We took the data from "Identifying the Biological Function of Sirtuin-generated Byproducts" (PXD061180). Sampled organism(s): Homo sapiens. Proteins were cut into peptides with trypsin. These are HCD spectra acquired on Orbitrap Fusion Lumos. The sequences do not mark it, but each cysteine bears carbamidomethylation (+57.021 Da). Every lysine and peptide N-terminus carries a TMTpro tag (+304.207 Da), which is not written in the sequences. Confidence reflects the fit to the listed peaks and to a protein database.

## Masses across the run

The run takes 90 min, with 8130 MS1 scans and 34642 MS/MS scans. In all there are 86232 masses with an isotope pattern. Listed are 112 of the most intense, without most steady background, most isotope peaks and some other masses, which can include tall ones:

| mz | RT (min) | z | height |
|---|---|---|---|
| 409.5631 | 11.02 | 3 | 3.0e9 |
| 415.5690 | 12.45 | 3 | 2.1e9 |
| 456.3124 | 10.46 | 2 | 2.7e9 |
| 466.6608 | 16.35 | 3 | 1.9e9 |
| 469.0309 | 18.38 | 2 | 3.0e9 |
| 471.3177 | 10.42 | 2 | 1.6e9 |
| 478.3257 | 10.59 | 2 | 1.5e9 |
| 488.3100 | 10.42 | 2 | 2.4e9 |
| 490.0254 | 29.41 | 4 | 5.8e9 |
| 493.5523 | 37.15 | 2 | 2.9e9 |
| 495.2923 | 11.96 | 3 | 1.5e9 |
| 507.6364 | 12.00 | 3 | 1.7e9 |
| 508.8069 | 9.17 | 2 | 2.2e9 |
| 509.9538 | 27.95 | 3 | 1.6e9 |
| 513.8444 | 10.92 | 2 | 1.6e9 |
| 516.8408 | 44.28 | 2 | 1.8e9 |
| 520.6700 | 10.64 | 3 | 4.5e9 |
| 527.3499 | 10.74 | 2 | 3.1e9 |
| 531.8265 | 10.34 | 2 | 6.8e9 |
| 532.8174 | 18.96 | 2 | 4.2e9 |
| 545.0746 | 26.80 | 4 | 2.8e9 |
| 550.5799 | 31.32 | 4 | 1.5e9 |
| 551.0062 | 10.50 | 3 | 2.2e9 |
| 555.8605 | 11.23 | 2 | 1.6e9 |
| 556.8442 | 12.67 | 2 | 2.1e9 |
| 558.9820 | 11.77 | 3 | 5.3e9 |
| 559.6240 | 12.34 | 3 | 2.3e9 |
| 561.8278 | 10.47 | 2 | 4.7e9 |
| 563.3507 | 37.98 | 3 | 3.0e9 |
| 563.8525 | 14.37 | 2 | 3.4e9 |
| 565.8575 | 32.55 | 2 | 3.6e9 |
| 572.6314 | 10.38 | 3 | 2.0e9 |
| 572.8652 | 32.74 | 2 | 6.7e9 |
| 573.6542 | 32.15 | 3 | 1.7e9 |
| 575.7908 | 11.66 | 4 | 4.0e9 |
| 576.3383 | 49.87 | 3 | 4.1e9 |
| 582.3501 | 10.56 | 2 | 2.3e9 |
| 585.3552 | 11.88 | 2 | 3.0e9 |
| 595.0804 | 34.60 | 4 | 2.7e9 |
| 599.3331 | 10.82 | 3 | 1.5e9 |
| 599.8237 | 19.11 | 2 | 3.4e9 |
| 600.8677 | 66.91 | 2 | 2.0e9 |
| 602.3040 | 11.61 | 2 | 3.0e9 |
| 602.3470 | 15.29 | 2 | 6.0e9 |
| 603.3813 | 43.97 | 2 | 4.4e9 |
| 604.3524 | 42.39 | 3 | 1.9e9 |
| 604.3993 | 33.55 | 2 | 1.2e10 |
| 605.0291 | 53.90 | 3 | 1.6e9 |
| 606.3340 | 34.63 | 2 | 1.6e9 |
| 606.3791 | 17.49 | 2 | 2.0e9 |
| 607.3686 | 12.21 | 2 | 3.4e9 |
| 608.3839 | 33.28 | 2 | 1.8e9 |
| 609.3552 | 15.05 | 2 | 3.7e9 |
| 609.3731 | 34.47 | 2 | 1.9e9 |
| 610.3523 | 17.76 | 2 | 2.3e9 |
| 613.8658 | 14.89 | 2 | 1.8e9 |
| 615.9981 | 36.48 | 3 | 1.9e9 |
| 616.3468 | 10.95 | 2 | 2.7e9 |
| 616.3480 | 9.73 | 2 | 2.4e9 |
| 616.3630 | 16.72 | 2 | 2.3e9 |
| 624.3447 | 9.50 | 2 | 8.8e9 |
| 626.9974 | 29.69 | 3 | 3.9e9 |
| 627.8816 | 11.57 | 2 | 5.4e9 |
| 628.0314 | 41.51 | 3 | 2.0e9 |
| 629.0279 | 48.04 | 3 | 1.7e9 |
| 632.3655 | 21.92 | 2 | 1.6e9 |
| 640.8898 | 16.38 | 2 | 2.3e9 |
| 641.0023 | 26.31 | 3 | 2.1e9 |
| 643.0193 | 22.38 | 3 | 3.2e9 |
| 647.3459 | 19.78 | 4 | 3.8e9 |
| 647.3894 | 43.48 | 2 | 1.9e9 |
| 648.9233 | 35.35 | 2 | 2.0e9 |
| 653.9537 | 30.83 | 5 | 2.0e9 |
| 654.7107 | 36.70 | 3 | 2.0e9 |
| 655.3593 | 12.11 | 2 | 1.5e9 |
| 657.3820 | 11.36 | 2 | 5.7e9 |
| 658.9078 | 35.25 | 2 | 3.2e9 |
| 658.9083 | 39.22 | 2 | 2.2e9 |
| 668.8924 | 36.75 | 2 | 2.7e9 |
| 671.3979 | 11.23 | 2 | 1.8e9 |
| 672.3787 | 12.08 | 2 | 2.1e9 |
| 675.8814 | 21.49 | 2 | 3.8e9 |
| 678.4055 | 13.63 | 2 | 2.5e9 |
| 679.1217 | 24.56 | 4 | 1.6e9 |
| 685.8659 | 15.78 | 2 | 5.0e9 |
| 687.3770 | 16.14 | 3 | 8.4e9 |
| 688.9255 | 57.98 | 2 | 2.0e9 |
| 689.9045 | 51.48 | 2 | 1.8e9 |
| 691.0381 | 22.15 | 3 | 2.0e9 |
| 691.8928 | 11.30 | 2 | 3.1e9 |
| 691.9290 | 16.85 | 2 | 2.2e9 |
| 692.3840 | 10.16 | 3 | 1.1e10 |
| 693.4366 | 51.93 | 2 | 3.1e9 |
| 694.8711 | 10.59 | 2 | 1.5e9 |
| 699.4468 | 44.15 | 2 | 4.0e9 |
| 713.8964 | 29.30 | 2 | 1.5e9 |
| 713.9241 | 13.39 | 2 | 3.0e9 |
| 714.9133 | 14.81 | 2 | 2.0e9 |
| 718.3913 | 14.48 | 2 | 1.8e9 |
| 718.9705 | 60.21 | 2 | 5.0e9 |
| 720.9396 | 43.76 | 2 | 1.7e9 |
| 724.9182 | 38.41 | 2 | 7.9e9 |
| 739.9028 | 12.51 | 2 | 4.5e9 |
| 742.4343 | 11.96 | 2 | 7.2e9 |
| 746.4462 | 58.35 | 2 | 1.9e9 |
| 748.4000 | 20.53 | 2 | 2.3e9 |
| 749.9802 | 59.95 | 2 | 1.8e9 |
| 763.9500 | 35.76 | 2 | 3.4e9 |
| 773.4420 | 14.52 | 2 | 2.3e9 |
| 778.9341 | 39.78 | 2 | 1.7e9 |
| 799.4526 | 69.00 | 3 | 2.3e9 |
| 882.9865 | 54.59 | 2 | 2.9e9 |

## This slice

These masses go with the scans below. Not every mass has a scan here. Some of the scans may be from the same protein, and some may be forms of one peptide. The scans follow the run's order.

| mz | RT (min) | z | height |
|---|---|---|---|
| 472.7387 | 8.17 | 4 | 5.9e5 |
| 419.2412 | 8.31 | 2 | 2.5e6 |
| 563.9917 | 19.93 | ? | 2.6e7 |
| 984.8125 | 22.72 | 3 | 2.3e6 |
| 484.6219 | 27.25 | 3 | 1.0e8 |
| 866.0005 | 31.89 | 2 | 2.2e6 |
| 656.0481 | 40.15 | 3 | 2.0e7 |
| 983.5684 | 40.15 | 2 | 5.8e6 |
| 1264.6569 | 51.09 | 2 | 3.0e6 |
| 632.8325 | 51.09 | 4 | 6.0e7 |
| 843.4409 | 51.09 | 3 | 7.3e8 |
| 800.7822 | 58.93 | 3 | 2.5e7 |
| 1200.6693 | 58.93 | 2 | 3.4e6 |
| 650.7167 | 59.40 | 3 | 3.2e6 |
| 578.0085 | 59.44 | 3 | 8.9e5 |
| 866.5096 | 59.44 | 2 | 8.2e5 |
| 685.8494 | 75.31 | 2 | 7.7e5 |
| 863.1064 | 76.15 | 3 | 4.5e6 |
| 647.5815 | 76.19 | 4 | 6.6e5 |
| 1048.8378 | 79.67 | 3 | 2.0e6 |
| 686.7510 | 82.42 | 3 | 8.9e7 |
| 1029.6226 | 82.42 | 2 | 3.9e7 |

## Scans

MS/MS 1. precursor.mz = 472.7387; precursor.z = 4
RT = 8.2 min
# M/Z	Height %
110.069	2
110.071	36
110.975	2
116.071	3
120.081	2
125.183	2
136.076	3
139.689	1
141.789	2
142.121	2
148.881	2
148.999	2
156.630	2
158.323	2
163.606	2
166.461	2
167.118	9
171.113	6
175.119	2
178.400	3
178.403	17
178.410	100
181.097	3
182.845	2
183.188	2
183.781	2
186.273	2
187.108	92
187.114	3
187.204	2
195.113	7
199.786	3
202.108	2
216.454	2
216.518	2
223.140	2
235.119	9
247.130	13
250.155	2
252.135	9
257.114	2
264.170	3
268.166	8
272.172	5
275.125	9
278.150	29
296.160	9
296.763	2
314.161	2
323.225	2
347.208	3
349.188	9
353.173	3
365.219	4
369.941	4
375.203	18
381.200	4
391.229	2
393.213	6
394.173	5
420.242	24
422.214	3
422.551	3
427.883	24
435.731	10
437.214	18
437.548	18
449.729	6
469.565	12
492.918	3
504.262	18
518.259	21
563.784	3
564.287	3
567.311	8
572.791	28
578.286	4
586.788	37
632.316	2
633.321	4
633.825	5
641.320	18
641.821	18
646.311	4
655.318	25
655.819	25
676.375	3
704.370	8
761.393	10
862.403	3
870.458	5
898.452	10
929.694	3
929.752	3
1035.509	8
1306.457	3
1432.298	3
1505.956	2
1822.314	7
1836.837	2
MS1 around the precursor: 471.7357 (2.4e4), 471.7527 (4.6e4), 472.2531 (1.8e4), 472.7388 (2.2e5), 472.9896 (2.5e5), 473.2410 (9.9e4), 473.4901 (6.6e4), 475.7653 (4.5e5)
Sequence: DFHGHHHHPPPTPA
How sure: secure
Source protein: Kunitz-type protease inhibitor 1 (SPINT1, O43278)
Peak annotations: [(110.071, "imm. H"), (120.081, "imm. F"), (187.108, "y2"), (278.150, "int. PPT-H2O"), (296.160, "int. PPT"), (381.200, "b4++"), (393.213, "int. PPPT"), (420.242, "b1"), (437.214, "b8+++"), (437.548, "b8+++ iso1"), (449.729, "b5++"), (469.565, "b9+++"), (518.259, "b6++"), (567.311, "b2"), (586.788, "b7++"), (646.311, "b8-H2O++"), (655.318, "b8++"), (655.819, "b8++ iso1"), (676.375, "a3"), (704.370, "b3"), (761.393, "b4"), (870.458, "a5"), (898.452, "b5"), (1035.509, "b6")]

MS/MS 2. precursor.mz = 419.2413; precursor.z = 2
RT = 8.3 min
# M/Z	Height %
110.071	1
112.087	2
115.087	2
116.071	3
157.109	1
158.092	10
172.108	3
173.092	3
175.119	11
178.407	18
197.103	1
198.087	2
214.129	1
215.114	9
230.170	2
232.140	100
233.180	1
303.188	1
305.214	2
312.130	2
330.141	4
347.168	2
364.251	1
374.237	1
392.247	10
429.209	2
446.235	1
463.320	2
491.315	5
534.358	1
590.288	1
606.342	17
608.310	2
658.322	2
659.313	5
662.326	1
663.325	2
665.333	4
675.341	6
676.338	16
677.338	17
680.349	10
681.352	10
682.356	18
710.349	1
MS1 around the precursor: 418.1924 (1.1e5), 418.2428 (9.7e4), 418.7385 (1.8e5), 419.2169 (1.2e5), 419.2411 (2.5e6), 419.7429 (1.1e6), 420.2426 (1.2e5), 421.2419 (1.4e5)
Sequence: no reliable match

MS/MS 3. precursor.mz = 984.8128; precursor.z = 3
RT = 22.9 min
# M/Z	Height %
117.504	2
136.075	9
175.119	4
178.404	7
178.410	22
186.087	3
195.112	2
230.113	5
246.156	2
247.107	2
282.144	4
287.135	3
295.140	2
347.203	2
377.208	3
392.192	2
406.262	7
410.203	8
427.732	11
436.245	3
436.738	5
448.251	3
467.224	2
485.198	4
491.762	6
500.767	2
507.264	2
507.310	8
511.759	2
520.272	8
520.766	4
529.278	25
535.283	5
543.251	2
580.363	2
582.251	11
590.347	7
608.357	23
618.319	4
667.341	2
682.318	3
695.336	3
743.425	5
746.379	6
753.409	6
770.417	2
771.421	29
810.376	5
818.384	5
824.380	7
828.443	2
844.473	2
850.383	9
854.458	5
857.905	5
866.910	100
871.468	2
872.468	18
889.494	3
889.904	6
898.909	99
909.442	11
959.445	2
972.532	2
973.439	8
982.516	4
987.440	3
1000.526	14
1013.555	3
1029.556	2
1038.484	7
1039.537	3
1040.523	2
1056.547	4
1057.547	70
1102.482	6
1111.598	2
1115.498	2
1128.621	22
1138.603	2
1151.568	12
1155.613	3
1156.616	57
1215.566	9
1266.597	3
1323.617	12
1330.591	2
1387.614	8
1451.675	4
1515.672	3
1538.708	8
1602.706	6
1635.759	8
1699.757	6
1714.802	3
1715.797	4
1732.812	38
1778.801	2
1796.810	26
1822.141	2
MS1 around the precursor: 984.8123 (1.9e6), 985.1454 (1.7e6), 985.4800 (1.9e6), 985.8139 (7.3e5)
Sequence: TTTYTQGVPPSQGDLEYQM(+15.99)STTAR
How sure: secure
Source protein: Junction plakoglobin (JUP, P14923)
Peak annotations: [(136.075, "imm. Y"), (175.119, "y1"), (186.087, "int. QG"), (195.112, "int. PP"), (230.113, "int. TQ"), (246.156, "y2"), (282.144, "int. PPS"), (287.135, "int. TQG"), (347.203, "y3"), (406.262, "b1"), (410.203, "int. PPSQ"), (448.251, "y4"), (467.224, "int. PPSQG"), (485.198, "int. PSQGD"), (507.310, "b2"), (535.283, "y5"), (580.363, "a3"), (582.251, "int. PPSQGD"), (590.347, "b3-H2O"), (608.357, "b3"), (618.319, "y6-CH4SO"), (682.318, "y6"), (743.425, "a4"), (746.379, "y7-CH4SO"), (753.409, "b4-H2O"), (771.421, "b4"), (810.376, "y7"), (818.384, "y15-CH4SO++"), (844.473, "a5"), (850.383, "y15++"), (854.458, "b5-H2O"), (866.910, "y16-CH4SO++"), (872.468, "b5"), (889.904, "y16-H2O++"), (898.909, "y16++"), (909.442, "y8-CH4SO"), (972.532, "a6"), (973.439, "y8"), (982.516, "b6-H2O"), (1000.526, "b6"), (1029.556, "a7"), (1038.484, "y9-CH4SO"), (1039.537, "b7-H2O"), (1040.523, "b7-NH3"), (1057.547, "b7"), (1102.482, "y9"), (1128.621, "a8"), (1138.603, "b8-H2O"), (1151.568, "y10-CH4SO"), (1156.616, "b8"), (1215.566, "y10"), (1266.597, "y11-CH4SO"), (1323.617, "y12-CH4SO"), (1330.591, "y11"), (1387.614, "y12"), (1451.675, "y13-CH4SO"), (1515.672, "y13"), (1538.708, "y14-CH4SO"), (1602.706, "y14"), (1635.759, "y15-CH4SO"), (1699.757, "y15"), (1732.812, "y16-CH4SO"), (1778.801, "y16-H2O"), (1796.810, "y16")]

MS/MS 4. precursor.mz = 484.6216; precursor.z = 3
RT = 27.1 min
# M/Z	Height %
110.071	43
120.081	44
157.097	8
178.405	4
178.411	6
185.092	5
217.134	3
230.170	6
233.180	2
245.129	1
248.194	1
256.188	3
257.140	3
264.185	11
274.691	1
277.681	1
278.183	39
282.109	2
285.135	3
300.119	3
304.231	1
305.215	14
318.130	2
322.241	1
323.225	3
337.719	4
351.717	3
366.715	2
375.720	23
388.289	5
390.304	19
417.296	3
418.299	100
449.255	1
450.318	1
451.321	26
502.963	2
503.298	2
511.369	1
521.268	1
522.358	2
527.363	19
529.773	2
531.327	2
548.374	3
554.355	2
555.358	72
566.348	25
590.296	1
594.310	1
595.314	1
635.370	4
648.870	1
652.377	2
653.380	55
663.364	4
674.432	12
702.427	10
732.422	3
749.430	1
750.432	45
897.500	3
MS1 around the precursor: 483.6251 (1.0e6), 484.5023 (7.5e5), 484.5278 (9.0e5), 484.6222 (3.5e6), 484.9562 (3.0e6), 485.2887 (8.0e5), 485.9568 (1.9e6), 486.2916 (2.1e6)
Sequence: IHFPSDK
How sure: secure
Source protein: Kunitz-type protease inhibitor 1 (SPINT1, O43278)
Peak annotations: [(110.071, "imm. H"), (120.081, "imm. F"), (157.097, "int. PS-CO"), (185.092, "int. PS"), (217.134, "int. FP-CO"), (245.129, "int. FP"), (257.140, "int. HF-CO"), (278.183, "b2++"), (282.109, "int. PSD-H2O"), (285.135, "int. HF"), (300.119, "int. PSD"), (305.215, "cleaved tag"), (351.717, "b3++"), (366.715, "y4-H2O++"), (375.720, "y4++"), (390.304, "a1"), (418.299, "b1"), (449.255, "y5++"), (451.321, "y1"), (527.363, "a2"), (555.358, "b2"), (566.348, "y2"), (635.370, "y3-H2O"), (653.380, "y3"), (674.432, "a3"), (702.427, "b3"), (732.422, "y4-H2O"), (750.432, "y4"), (897.500, "y5")]

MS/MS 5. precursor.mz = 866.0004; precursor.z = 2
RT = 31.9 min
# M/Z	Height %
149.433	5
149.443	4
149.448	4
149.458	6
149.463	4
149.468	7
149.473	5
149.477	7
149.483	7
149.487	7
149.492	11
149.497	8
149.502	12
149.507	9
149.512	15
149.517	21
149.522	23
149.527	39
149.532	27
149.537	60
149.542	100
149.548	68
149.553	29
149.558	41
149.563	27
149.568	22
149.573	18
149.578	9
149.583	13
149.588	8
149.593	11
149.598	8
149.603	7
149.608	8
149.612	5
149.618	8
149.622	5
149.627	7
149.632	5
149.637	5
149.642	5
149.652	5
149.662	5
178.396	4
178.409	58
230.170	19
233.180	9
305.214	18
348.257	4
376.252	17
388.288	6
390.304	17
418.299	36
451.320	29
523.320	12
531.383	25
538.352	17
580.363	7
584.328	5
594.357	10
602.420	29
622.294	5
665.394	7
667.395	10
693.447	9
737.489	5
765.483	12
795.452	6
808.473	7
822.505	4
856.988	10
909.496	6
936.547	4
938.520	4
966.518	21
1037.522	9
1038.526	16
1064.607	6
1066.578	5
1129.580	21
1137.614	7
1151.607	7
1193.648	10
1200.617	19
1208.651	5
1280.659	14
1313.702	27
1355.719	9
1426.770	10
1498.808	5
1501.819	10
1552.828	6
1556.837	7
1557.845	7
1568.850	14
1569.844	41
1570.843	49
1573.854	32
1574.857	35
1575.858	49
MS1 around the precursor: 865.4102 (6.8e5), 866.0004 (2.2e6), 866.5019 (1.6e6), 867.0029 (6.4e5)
Sequence: LLAYGNQESK
How sure: uncertain
Not ruled out: ILAYGNQESK (uncertain)
The I/L forms fit the peaks equally well.
Source protein: Junction plakoglobin (JUP, P14923) (or a close relative)
Peak annotations (first sequence): [(305.214, "cleaved tag"), (390.304, "a1"), (418.299, "b1"), (451.320, "y1"), (531.383, "b2"), (538.352, "y2"), (602.420, "b3"), (667.395, "y3"), (737.489, "a4"), (765.483, "b4"), (795.452, "y4"), (822.505, "b5"), (856.988, "precursor-H2O++"), (909.496, "y5"), (936.547, "b6"), (966.518, "y6"), (1064.607, "b7"), (1129.580, "y7"), (1193.648, "b8"), (1200.617, "y8"), (1313.702, "y9")]

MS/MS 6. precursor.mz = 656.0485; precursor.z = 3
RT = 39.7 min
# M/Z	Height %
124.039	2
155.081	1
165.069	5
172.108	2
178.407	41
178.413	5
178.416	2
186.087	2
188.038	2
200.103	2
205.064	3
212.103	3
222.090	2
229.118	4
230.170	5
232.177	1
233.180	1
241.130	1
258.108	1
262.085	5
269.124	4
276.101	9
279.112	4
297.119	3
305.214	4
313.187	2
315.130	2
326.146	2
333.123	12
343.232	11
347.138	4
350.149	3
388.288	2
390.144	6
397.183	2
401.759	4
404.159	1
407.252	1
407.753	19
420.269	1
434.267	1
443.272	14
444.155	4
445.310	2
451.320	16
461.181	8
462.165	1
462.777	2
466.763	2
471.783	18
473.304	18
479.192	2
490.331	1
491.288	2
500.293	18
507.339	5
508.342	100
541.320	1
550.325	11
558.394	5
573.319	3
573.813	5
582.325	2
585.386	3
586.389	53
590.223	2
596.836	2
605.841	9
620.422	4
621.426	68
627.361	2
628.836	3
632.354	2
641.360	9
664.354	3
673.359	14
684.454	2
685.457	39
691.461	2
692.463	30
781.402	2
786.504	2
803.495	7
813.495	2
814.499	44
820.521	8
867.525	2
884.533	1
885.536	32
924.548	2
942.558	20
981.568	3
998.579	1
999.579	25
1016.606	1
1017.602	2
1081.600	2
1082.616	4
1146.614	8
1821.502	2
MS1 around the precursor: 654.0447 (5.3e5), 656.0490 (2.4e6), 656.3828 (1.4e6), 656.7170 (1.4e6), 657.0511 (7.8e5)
Sequence: PAIVEAGGM(+15.99)QALGK
How sure: secure
Source protein: Junction plakoglobin (JUP, P14923)
Peak annotations: [(172.108, "int. QA-CO"), (186.087, "int. AGG"), (200.103, "int. QA"), (205.064, "int. GM(+15.99)"), (229.118, "int. VE"), (258.108, "int. EAG"), (262.085, "int. GGM(+15.99)"), (276.101, "int. M(+15.99)Q"), (305.214, "cleaved tag"), (313.187, "int. QAL"), (315.130, "int. EAGG"), (333.123, "int. GM(+15.99)Q"), (347.138, "int. M(+15.99)QA"), (390.144, "int. GGM(+15.99)Q"), (404.159, "int. GM(+15.99)QA"), (445.310, "a2"), (451.320, "y1"), (473.304, "b2"), (490.331, "y2-H2O"), (508.342, "y2"), (558.394, "a3"), (586.389, "b3"), (621.426, "y3"), (685.457, "b4"), (692.463, "y4"), (786.504, "a5"), (803.495, "y5-NH3"), (814.499, "b5"), (820.521, "y5"), (867.525, "b6-H2O"), (885.536, "b6"), (924.548, "b7-H2O"), (942.558, "b7"), (981.568, "b8-H2O"), (999.579, "b8"), (1017.602, "y8-CH4SO"), (1081.600, "y8"), (1082.616, "b9-CH4SO"), (1146.614, "b9")]

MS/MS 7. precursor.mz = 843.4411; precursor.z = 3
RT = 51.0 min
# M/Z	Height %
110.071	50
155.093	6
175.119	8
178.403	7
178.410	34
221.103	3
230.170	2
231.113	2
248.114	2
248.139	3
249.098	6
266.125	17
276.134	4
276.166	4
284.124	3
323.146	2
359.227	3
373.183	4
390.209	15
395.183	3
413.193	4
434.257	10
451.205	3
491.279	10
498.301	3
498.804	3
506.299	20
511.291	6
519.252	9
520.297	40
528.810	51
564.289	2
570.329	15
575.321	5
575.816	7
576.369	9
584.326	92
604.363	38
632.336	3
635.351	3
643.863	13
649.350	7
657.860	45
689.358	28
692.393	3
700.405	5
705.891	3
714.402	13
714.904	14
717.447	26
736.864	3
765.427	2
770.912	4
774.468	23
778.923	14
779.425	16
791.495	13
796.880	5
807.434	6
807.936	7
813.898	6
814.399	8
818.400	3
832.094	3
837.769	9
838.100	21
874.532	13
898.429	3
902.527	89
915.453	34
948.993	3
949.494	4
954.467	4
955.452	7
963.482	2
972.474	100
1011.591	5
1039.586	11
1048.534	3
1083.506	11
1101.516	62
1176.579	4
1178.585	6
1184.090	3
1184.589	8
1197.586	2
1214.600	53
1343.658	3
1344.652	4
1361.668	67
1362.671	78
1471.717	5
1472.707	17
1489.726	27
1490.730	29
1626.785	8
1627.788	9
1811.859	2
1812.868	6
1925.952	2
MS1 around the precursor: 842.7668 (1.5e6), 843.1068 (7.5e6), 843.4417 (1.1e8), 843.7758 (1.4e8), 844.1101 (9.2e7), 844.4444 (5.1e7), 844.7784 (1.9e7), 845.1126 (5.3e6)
Sequence: EGILGQHQFLEGPEGIENTR
How sure: secure
Source protein: Integrin alpha-2 (ITGA2, P17301)
Peak annotations: [(110.071, "imm. H"), (175.119, "y1"), (248.139, "int. QF-CO"), (266.125, "int. QH"), (276.134, "int. QF"), (276.166, "y2"), (284.124, "int. EGP"), (323.146, "int. GQH"), (373.183, "y3-NH3"), (390.209, "y3"), (413.193, "int. HQF"), (434.257, "b1"), (451.205, "int. GQHQ"), (491.279, "b2"), (511.291, "b7-H2O++"), (519.252, "y4"), (520.297, "b7++"), (575.321, "b8-H2O++"), (575.816, "b8-NH3++"), (576.369, "a3"), (584.326, "b8++"), (604.363, "b3"), (632.336, "y5"), (649.350, "b9-NH3++"), (657.860, "b9++"), (689.358, "y6"), (705.891, "b10-NH3++"), (714.402, "b10++"), (714.904, "b10++ iso1"), (717.447, "b4"), (774.468, "b5"), (778.923, "b11++"), (779.425, "b11++ iso1"), (807.434, "b12++"), (807.936, "b12++ iso1"), (813.898, "y14++"), (814.399, "y14++ iso1"), (818.400, "y7"), (837.769, "precursor-NH3+++"), (838.100, "precursor-NH3+++ iso1"), (874.532, "a6"), (898.429, "y8-NH3"), (902.527, "b6"), (915.453, "y8"), (948.993, "b15++"), (949.494, "b15++ iso1"), (954.467, "y9-H2O"), (955.452, "y9-NH3"), (972.474, "y9"), (1011.591, "a7"), (1039.586, "b7"), (1083.506, "y10-H2O"), (1101.516, "y10"), (1197.586, "y11-NH3"), (1214.600, "y11"), (1343.658, "y12-H2O"), (1344.652, "y12-NH3"), (1361.668, "y12"), (1362.671, "y12 iso1"), (1471.717, "y13-H2O"), (1472.707, "y13-NH3"), (1489.726, "y13"), (1490.730, "y13 iso1"), (1626.785, "y14"), (1627.788, "y14 iso1"), (1811.859, "y16")]

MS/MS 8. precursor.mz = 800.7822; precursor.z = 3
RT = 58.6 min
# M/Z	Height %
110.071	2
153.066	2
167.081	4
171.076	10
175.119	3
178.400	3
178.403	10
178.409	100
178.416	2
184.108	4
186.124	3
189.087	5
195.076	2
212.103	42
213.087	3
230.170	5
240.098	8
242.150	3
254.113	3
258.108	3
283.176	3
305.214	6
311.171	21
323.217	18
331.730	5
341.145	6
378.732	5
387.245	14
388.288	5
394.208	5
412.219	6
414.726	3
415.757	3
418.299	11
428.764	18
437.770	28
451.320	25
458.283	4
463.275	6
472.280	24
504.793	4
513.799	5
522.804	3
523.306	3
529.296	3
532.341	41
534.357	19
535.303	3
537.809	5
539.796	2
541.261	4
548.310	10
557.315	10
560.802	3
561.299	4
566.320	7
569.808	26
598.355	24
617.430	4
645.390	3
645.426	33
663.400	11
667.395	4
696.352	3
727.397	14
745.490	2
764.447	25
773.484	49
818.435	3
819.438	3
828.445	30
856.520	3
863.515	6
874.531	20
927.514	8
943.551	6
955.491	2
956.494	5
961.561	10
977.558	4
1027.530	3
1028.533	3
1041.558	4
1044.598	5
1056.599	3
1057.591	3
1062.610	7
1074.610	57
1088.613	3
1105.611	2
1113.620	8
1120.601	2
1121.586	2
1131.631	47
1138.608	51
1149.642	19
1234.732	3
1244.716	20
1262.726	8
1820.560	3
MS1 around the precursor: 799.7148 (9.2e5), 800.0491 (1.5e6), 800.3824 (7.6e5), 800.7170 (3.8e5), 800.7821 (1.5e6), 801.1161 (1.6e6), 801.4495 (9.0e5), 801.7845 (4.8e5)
Sequence: LNLQTSTSIPNVTEM(+15.99)K
How sure: secure
Source protein: Integrin alpha-2 (ITGA2, P17301)
Peak annotations: [(171.076, "int. TS-H2O"), (184.108, "int. PN-CO"), (189.087, "int. TS"), (212.103, "int. PN"), (242.150, "int. LQ"), (305.214, "cleaved tag"), (311.171, "int. PNV"), (412.219, "int. SIPN"), (414.726, "y4++"), (418.299, "b1"), (451.320, "y1"), (532.341, "b2"), (534.357, "y2-CH4SO"), (537.809, "y7-CH4SO++"), (541.261, "int. PNVTE"), (560.802, "y7-H2O++"), (561.299, "y7-NH3++"), (569.808, "y7++"), (598.355, "y2"), (617.430, "a3"), (645.426, "b3"), (663.400, "y3-CH4SO"), (727.397, "y3"), (745.490, "a4"), (764.447, "y4-CH4SO"), (773.484, "b4"), (828.445, "y4"), (856.520, "b5-H2O"), (863.515, "y5-CH4SO"), (874.531, "b5"), (927.514, "y5"), (943.551, "b6-H2O"), (961.561, "b6"), (977.558, "y6-CH4SO"), (1041.558, "y6"), (1044.598, "b7-H2O"), (1062.610, "b7"), (1074.610, "y7-CH4SO"), (1120.601, "y7-H2O"), (1121.586, "y7-NH3"), (1131.631, "b8-H2O"), (1138.608, "y7"), (1149.642, "b8"), (1234.732, "a9"), (1244.716, "b9-H2O"), (1262.726, "b9")]

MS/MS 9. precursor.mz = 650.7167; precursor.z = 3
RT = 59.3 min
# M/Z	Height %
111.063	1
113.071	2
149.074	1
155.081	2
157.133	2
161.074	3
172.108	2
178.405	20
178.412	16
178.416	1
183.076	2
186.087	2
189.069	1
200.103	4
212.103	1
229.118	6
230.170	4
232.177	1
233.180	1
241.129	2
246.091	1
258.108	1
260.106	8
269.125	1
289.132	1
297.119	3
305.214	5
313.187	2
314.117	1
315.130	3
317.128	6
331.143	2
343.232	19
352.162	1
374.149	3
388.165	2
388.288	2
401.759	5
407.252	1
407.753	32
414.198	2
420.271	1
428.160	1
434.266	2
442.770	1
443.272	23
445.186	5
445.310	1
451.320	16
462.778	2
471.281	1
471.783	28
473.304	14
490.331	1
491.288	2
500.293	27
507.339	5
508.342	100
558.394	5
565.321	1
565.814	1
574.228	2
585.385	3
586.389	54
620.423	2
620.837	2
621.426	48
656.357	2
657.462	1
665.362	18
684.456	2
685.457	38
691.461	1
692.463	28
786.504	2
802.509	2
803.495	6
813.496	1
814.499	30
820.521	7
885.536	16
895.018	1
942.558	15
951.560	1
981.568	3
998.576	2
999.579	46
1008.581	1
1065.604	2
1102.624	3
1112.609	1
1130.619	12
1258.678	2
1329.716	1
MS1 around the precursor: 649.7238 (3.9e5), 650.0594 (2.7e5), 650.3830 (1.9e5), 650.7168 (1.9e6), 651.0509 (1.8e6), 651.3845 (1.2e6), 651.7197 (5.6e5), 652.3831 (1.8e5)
Against scan 6, this peptide measures about 16.00 Da lighter. The peaks in common include scan 6's b6, b7, b8, y1, y2, y3, y4 and y5. Shifted by that mass: that scan's b9 to 1130.619, y8 to 1065.604.
Sequence: PAIVEAGGMQALGK
How sure: secure
Source protein: Junction plakoglobin (JUP, P14923)
Peak annotations: [(161.074, "int. GM-CO"), (172.108, "int. QA-CO"), (186.087, "int. AGG"), (189.069, "int. GM"), (200.103, "int. QA"), (229.118, "int. VE"), (246.091, "int. GGM"), (258.108, "int. EAG"), (260.106, "int. MQ"), (305.214, "cleaved tag"), (313.187, "int. QAL"), (315.130, "int. EAGG"), (317.128, "int. GMQ"), (331.143, "int. MQA"), (374.149, "int. GGMQ"), (388.165, "int. GMQA"), (445.310, "a2"), (451.320, "y1"), (473.304, "b2"), (490.331, "y2-H2O"), (508.342, "y2"), (558.394, "a3"), (586.389, "b3"), (621.426, "y3"), (657.462, "a4"), (685.457, "b4"), (692.463, "y4"), (786.504, "a5"), (803.495, "y5-NH3"), (814.499, "b5"), (820.521, "y5"), (885.536, "b6"), (942.558, "b7"), (951.560, "y6"), (981.568, "b8-H2O"), (999.579, "b8"), (1008.581, "y7"), (1065.604, "y8"), (1102.624, "a9"), (1112.609, "b9-H2O"), (1130.619, "b9"), (1258.678, "b10"), (1329.716, "b11")]

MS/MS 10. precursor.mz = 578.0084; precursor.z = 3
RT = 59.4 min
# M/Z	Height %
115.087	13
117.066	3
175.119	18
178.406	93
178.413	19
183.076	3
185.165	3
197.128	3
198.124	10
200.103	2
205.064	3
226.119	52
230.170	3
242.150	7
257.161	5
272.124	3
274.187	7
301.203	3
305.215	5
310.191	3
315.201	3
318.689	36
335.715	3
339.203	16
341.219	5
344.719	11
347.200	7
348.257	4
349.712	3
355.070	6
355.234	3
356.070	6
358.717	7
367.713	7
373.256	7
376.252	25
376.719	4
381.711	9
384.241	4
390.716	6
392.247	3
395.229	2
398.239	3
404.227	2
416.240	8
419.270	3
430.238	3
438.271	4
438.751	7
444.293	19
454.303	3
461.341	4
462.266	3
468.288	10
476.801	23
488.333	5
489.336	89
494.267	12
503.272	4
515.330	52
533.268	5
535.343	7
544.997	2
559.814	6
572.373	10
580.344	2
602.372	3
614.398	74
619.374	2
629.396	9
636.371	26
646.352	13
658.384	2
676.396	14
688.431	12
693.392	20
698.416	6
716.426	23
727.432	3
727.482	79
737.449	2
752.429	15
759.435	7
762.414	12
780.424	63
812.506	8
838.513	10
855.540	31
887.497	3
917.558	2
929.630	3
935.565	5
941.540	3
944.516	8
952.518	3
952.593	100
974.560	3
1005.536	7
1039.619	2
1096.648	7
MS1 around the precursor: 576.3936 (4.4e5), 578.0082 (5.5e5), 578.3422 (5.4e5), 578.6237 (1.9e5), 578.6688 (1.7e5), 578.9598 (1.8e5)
Sequence: ALM(+15.99)GSPQLVAAVVR
How sure: secure
Source protein: Junction plakoglobin (JUP, P14923)
Peak annotations: [(175.119, "y1"), (198.124, "int. PQ-CO"), (205.064, "int. M(+15.99)G"), (226.119, "int. PQ"), (242.150, "int. QL"), (257.161, "y2-NH3"), (274.187, "y2"), (305.215, "cleaved tag"), (339.203, "int. PQL"), (341.219, "int. QLV"), (348.257, "a1"), (355.234, "int. LVAA"), (373.256, "y3"), (376.252, "b1"), (438.271, "int. PQLV"), (444.293, "y4"), (461.341, "a2"), (468.288, "y9-NH3++"), (476.801, "y9++"), (489.336, "b2"), (515.330, "y5"), (572.373, "b3-CH4SO"), (580.344, "int. PQLVAA"), (614.398, "y6"), (629.396, "b4-CH4SO"), (636.371, "b3"), (693.392, "b4"), (716.426, "b5-CH4SO"), (727.482, "y7"), (752.429, "a5"), (762.414, "b5-H2O"), (780.424, "b5"), (838.513, "y8-NH3"), (855.540, "y8"), (935.565, "y9-NH3"), (941.540, "b7-CH4SO"), (952.593, "y9"), (1005.536, "b7"), (1039.619, "y10"), (1096.648, "y11")]

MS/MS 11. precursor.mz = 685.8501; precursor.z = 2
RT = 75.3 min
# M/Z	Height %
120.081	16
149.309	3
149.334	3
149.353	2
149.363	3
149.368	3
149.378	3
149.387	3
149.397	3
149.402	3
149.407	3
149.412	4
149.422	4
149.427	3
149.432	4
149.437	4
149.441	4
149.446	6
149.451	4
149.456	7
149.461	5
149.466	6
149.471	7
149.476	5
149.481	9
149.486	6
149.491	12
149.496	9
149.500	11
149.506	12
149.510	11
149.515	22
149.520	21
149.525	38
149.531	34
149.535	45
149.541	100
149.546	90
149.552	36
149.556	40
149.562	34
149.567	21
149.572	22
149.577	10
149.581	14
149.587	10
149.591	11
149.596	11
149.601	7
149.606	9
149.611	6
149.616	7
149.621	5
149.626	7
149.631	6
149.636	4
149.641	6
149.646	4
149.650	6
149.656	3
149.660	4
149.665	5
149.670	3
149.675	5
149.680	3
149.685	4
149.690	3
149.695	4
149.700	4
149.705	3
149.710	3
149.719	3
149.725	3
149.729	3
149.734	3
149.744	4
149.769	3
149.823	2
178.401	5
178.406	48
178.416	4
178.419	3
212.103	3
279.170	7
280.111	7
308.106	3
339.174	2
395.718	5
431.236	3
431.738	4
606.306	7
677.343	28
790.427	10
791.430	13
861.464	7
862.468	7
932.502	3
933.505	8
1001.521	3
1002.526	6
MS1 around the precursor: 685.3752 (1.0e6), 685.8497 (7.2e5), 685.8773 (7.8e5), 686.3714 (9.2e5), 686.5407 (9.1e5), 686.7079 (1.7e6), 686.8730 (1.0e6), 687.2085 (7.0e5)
Sequence: GEDAIAACFL
How sure: favoured
Source protein: Kunitz-type protease inhibitor 1 (SPINT1, O43278), if the peptide is right
Peak annotations: [(120.081, "imm. F"), (279.170, "y2"), (606.306, "b3"), (677.343, "b4"), (790.427, "b5"), (861.464, "b6"), (862.468, "b6 iso1"), (932.502, "b7")]

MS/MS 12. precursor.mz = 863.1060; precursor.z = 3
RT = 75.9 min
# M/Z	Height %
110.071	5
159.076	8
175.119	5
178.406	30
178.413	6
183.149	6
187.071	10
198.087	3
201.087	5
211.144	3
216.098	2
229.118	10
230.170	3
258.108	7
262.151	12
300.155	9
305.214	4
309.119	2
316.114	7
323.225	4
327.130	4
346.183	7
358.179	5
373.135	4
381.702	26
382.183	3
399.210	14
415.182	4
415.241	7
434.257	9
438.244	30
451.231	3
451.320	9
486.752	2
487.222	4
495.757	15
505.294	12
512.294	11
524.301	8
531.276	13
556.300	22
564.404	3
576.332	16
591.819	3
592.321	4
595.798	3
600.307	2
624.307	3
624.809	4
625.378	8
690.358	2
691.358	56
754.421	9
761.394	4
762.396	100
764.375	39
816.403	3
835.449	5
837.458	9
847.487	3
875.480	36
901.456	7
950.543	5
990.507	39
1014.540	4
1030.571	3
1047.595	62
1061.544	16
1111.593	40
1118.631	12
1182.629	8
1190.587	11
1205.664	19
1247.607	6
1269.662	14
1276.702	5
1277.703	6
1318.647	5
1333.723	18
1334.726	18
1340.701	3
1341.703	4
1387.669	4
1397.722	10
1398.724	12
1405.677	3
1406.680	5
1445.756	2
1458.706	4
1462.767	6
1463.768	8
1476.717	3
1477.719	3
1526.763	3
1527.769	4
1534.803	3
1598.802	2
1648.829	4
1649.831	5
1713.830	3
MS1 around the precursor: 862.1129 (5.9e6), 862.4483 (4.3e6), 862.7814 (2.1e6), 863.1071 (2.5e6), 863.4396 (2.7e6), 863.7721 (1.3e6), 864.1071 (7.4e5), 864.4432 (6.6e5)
Sequence: EAADAIDAEGASAPLM(+15.99)ELLHSR
How sure: secure
Source protein: Junction plakoglobin (JUP, P14923)
Peak annotations: [(110.071, "imm. H"), (159.076, "int. AS"), (175.119, "y1"), (183.149, "int. PL-CO"), (187.071, "int. AD"), (198.087, "int. GAS-H2O"), (201.087, "int. AE"), (211.144, "int. PL"), (216.098, "int. GAS"), (229.118, "int. ID"), (258.108, "int. AAD"), (262.151, "y2"), (300.155, "int. DAI"), (305.214, "cleaved tag"), (316.114, "int. DAE"), (358.179, "int. PLM(+15.99)"), (373.135, "int. DAEG"), (382.183, "y3-NH3"), (399.210, "y3"), (415.182, "int. DAID"), (434.257, "b1"), (451.231, "y7++"), (487.222, "int. PLM(+15.99)E"), (505.294, "b2"), (512.294, "y4"), (524.301, "y9-CH4SO++"), (556.300, "y9++"), (576.332, "b3"), (591.819, "y10++"), (592.321, "y10++ iso1"), (600.307, "int. PLM(+15.99)EL"), (625.378, "y5"), (690.358, "y13-H2O++"), (691.358, "b4"), (754.421, "y6"), (762.396, "b5"), (837.458, "y7-CH4SO"), (847.487, "a6"), (875.480, "b6"), (901.456, "y7"), (950.543, "y8-CH4SO"), (990.507, "b7"), (1014.540, "y8"), (1047.595, "y9-CH4SO"), (1061.544, "b8"), (1111.593, "y9"), (1118.631, "y10-CH4SO"), (1182.629, "y10"), (1190.587, "b9"), (1205.664, "y11-CH4SO"), (1247.607, "b10"), (1269.662, "y11"), (1276.702, "y12-CH4SO"), (1277.703, "y12-CH4SO iso1"), (1318.647, "b11"), (1333.723, "y13-CH4SO"), (1334.726, "y13-CH4SO iso1"), (1340.701, "y12"), (1341.703, "y12 iso1"), (1387.669, "b12-H2O"), (1397.722, "y13"), (1398.724, "y13 iso1"), (1405.677, "b12"), (1406.680, "b12 iso1"), (1458.706, "b13-H2O"), (1462.767, "y14-CH4SO"), (1463.768, "y14-CH4SO iso1"), (1476.717, "b13"), (1477.719, "b13 iso1"), (1526.763, "y14"), (1527.769, "y14 iso1"), (1648.829, "y16-CH4SO"), (1649.831, "y16-CH4SO iso1")]

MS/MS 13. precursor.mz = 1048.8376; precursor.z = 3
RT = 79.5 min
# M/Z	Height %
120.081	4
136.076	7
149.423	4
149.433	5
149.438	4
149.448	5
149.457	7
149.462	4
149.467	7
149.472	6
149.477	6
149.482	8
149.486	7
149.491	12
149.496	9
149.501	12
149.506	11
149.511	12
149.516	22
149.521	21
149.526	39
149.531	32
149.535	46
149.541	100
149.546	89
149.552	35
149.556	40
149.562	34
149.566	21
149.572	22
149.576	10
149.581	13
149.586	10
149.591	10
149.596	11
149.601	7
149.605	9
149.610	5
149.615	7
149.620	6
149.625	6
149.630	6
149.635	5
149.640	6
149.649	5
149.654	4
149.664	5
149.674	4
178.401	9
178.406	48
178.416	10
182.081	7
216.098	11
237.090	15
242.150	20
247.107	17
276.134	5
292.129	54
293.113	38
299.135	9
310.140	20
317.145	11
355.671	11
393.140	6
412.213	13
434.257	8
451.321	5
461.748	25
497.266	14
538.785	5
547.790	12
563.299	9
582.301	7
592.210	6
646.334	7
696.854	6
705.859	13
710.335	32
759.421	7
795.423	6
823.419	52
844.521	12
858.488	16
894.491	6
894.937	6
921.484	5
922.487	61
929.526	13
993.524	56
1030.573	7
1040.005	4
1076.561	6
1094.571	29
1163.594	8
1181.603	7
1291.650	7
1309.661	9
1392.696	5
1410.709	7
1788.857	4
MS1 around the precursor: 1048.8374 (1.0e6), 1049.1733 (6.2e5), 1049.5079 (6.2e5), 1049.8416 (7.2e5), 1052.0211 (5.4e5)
Sequence: EEM(+15.99)IVATSQTSQYGGDLTNTFGAIQY
How sure: secure
Source protein: Integrin alpha-2 (ITGA2, P17301)
Peak annotations: [(120.081, "imm. F"), (136.076, "imm. Y"), (182.081, "y1"), (242.150, "int. GAI"), (276.134, "int. FGA"), (292.129, "y2-H2O"), (293.113, "y2-NH3"), (299.135, "int. TSQ-H2O"), (310.140, "y2"), (317.145, "int. TSQ"), (393.140, "int. YGGD"), (434.257, "b1"), (563.299, "b2"), (646.334, "b3-CH4SO"), (710.335, "b3"), (759.421, "b4-CH4SO"), (795.423, "a4"), (823.419, "b4"), (858.488, "b5-CH4SO"), (894.491, "a5"), (922.487, "b5"), (929.526, "b6-CH4SO"), (993.524, "b6"), (1030.573, "b7-CH4SO"), (1076.561, "b7-H2O"), (1094.571, "b7"), (1163.594, "b8-H2O"), (1181.603, "b8"), (1291.650, "b9-H2O"), (1309.661, "b9"), (1392.696, "b10-H2O"), (1410.709, "b10"), (1788.857, "b13")]

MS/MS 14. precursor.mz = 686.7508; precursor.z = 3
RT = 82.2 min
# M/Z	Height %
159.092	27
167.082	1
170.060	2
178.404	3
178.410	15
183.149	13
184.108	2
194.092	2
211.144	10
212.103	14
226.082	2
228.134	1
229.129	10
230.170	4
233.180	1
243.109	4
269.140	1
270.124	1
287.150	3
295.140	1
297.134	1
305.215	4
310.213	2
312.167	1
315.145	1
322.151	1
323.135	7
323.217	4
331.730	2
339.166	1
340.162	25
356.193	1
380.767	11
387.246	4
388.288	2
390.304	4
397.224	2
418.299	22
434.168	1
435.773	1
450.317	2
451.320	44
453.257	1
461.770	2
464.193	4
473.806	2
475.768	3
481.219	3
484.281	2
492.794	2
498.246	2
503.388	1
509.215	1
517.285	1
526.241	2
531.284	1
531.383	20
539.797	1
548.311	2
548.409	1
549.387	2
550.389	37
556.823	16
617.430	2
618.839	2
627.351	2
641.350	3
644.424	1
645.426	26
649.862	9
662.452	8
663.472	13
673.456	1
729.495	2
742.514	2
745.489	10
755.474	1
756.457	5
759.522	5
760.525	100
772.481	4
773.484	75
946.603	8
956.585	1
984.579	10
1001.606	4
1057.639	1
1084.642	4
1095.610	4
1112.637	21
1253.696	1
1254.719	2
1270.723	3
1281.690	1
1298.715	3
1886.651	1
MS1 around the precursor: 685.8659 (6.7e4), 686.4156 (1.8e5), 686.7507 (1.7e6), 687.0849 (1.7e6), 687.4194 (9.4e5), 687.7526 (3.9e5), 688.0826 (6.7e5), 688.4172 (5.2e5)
Sequence: LLNQPNQWPLVK
How sure: secure
Source protein: Junction plakoglobin (JUP, P14923)
Peak annotations: [(159.092, "imm. W"), (183.149, "int. PL-CO"), (184.108, "int. PN-CO"), (211.144, "int. PL"), (212.103, "int. PN"), (228.134, "int. LN"), (243.109, "int. NQ"), (287.150, "int. QW-CO"), (305.215, "cleaved tag"), (310.213, "int. PLV"), (315.145, "int. QW"), (340.162, "int. NQP"), (356.193, "int. LNQ"), (380.767, "y4++"), (390.304, "a1"), (397.224, "int. WPL"), (418.299, "b1"), (451.320, "y1"), (473.806, "y5++"), (503.388, "a2"), (526.241, "int. PNQW"), (531.383, "b2"), (550.389, "y2"), (617.430, "a3"), (645.426, "b3"), (663.472, "y3"), (742.514, "y4-H2O"), (745.489, "a4"), (755.474, "b4-H2O"), (756.457, "b4-NH3"), (760.525, "y4"), (773.484, "b4"), (946.603, "y5"), (956.585, "a6"), (984.579, "b6"), (1057.639, "y6-NH3"), (1084.642, "a7"), (1095.610, "b7-NH3"), (1112.637, "b7"), (1270.723, "a8"), (1281.690, "b8-NH3"), (1298.715, "b8")]

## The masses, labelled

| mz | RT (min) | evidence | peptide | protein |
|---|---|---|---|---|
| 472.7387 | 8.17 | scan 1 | DFHGHHHHPPPTPA | SPINT1 |
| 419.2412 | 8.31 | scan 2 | unassigned | - |
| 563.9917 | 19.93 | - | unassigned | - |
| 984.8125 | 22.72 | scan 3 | TTTYTQGVPPSQGDLEYQM(+15.99)STTAR | JUP |
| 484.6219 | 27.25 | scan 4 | IHFPSDK | SPINT1 |
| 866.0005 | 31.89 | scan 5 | LLAYGNQESK (I or L uncertain) | JUP (or a close relative) |
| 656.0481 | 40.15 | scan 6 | PAIVEAGGM(+15.99)QALGK | JUP |
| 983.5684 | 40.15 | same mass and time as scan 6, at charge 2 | PAIVEAGGM(+15.99)QALGK | JUP |
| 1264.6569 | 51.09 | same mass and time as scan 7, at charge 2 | EGILGQHQFLEGPEGIENTR | ITGA2 |
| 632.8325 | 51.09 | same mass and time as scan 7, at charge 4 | EGILGQHQFLEGPEGIENTR | ITGA2 |
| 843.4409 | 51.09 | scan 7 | EGILGQHQFLEGPEGIENTR | ITGA2 |
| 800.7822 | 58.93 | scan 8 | LNLQTSTSIPNVTEM(+15.99)K | ITGA2 |
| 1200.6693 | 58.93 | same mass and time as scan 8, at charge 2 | LNLQTSTSIPNVTEM(+15.99)K | ITGA2 |
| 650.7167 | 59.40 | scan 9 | PAIVEAGGMQALGK | JUP |
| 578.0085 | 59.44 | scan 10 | ALM(+15.99)GSPQLVAAVVR | JUP |
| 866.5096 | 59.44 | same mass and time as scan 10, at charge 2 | ALM(+15.99)GSPQLVAAVVR | JUP |
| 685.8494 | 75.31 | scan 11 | GEDAIAACFL (uncertain) | SPINT1, if the peptide is right |
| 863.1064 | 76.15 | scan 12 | EAADAIDAEGASAPLM(+15.99)ELLHSR | JUP |
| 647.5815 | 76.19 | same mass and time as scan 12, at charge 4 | EAADAIDAEGASAPLM(+15.99)ELLHSR | JUP |
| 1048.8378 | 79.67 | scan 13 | EEM(+15.99)IVATSQTSQYGGDLTNTFGAIQY | ITGA2 |
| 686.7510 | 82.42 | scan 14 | LLNQPNQWPLVK | JUP |
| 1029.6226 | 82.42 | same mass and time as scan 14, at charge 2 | LLNQPNQWPLVK | JUP |

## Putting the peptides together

- Scans 1 and 4: 2 peptides of Kunitz-type protease inhibitor 1 (SPINT1, O43278). These scans cover residues 382-388 and 494-507 of its 529 residues. Scan 11 may belong here too.
- Scans 3, 5, 6, 9, 10, 12 and 14: 6 peptides of Junction plakoglobin (JUP, P14923). These scans cover residues 58-81, 178-191, 294-303, 346-359, 488-499 and 616-637 of its 745 residues. 1 of the peptides could also come from a close relative.
- Scans 7, 8 and 13: 3 peptides of Integrin alpha-2 (ITGA2, P17301). These scans cover residues 95-110, 233-258 and 534-553 of its 1181 residues.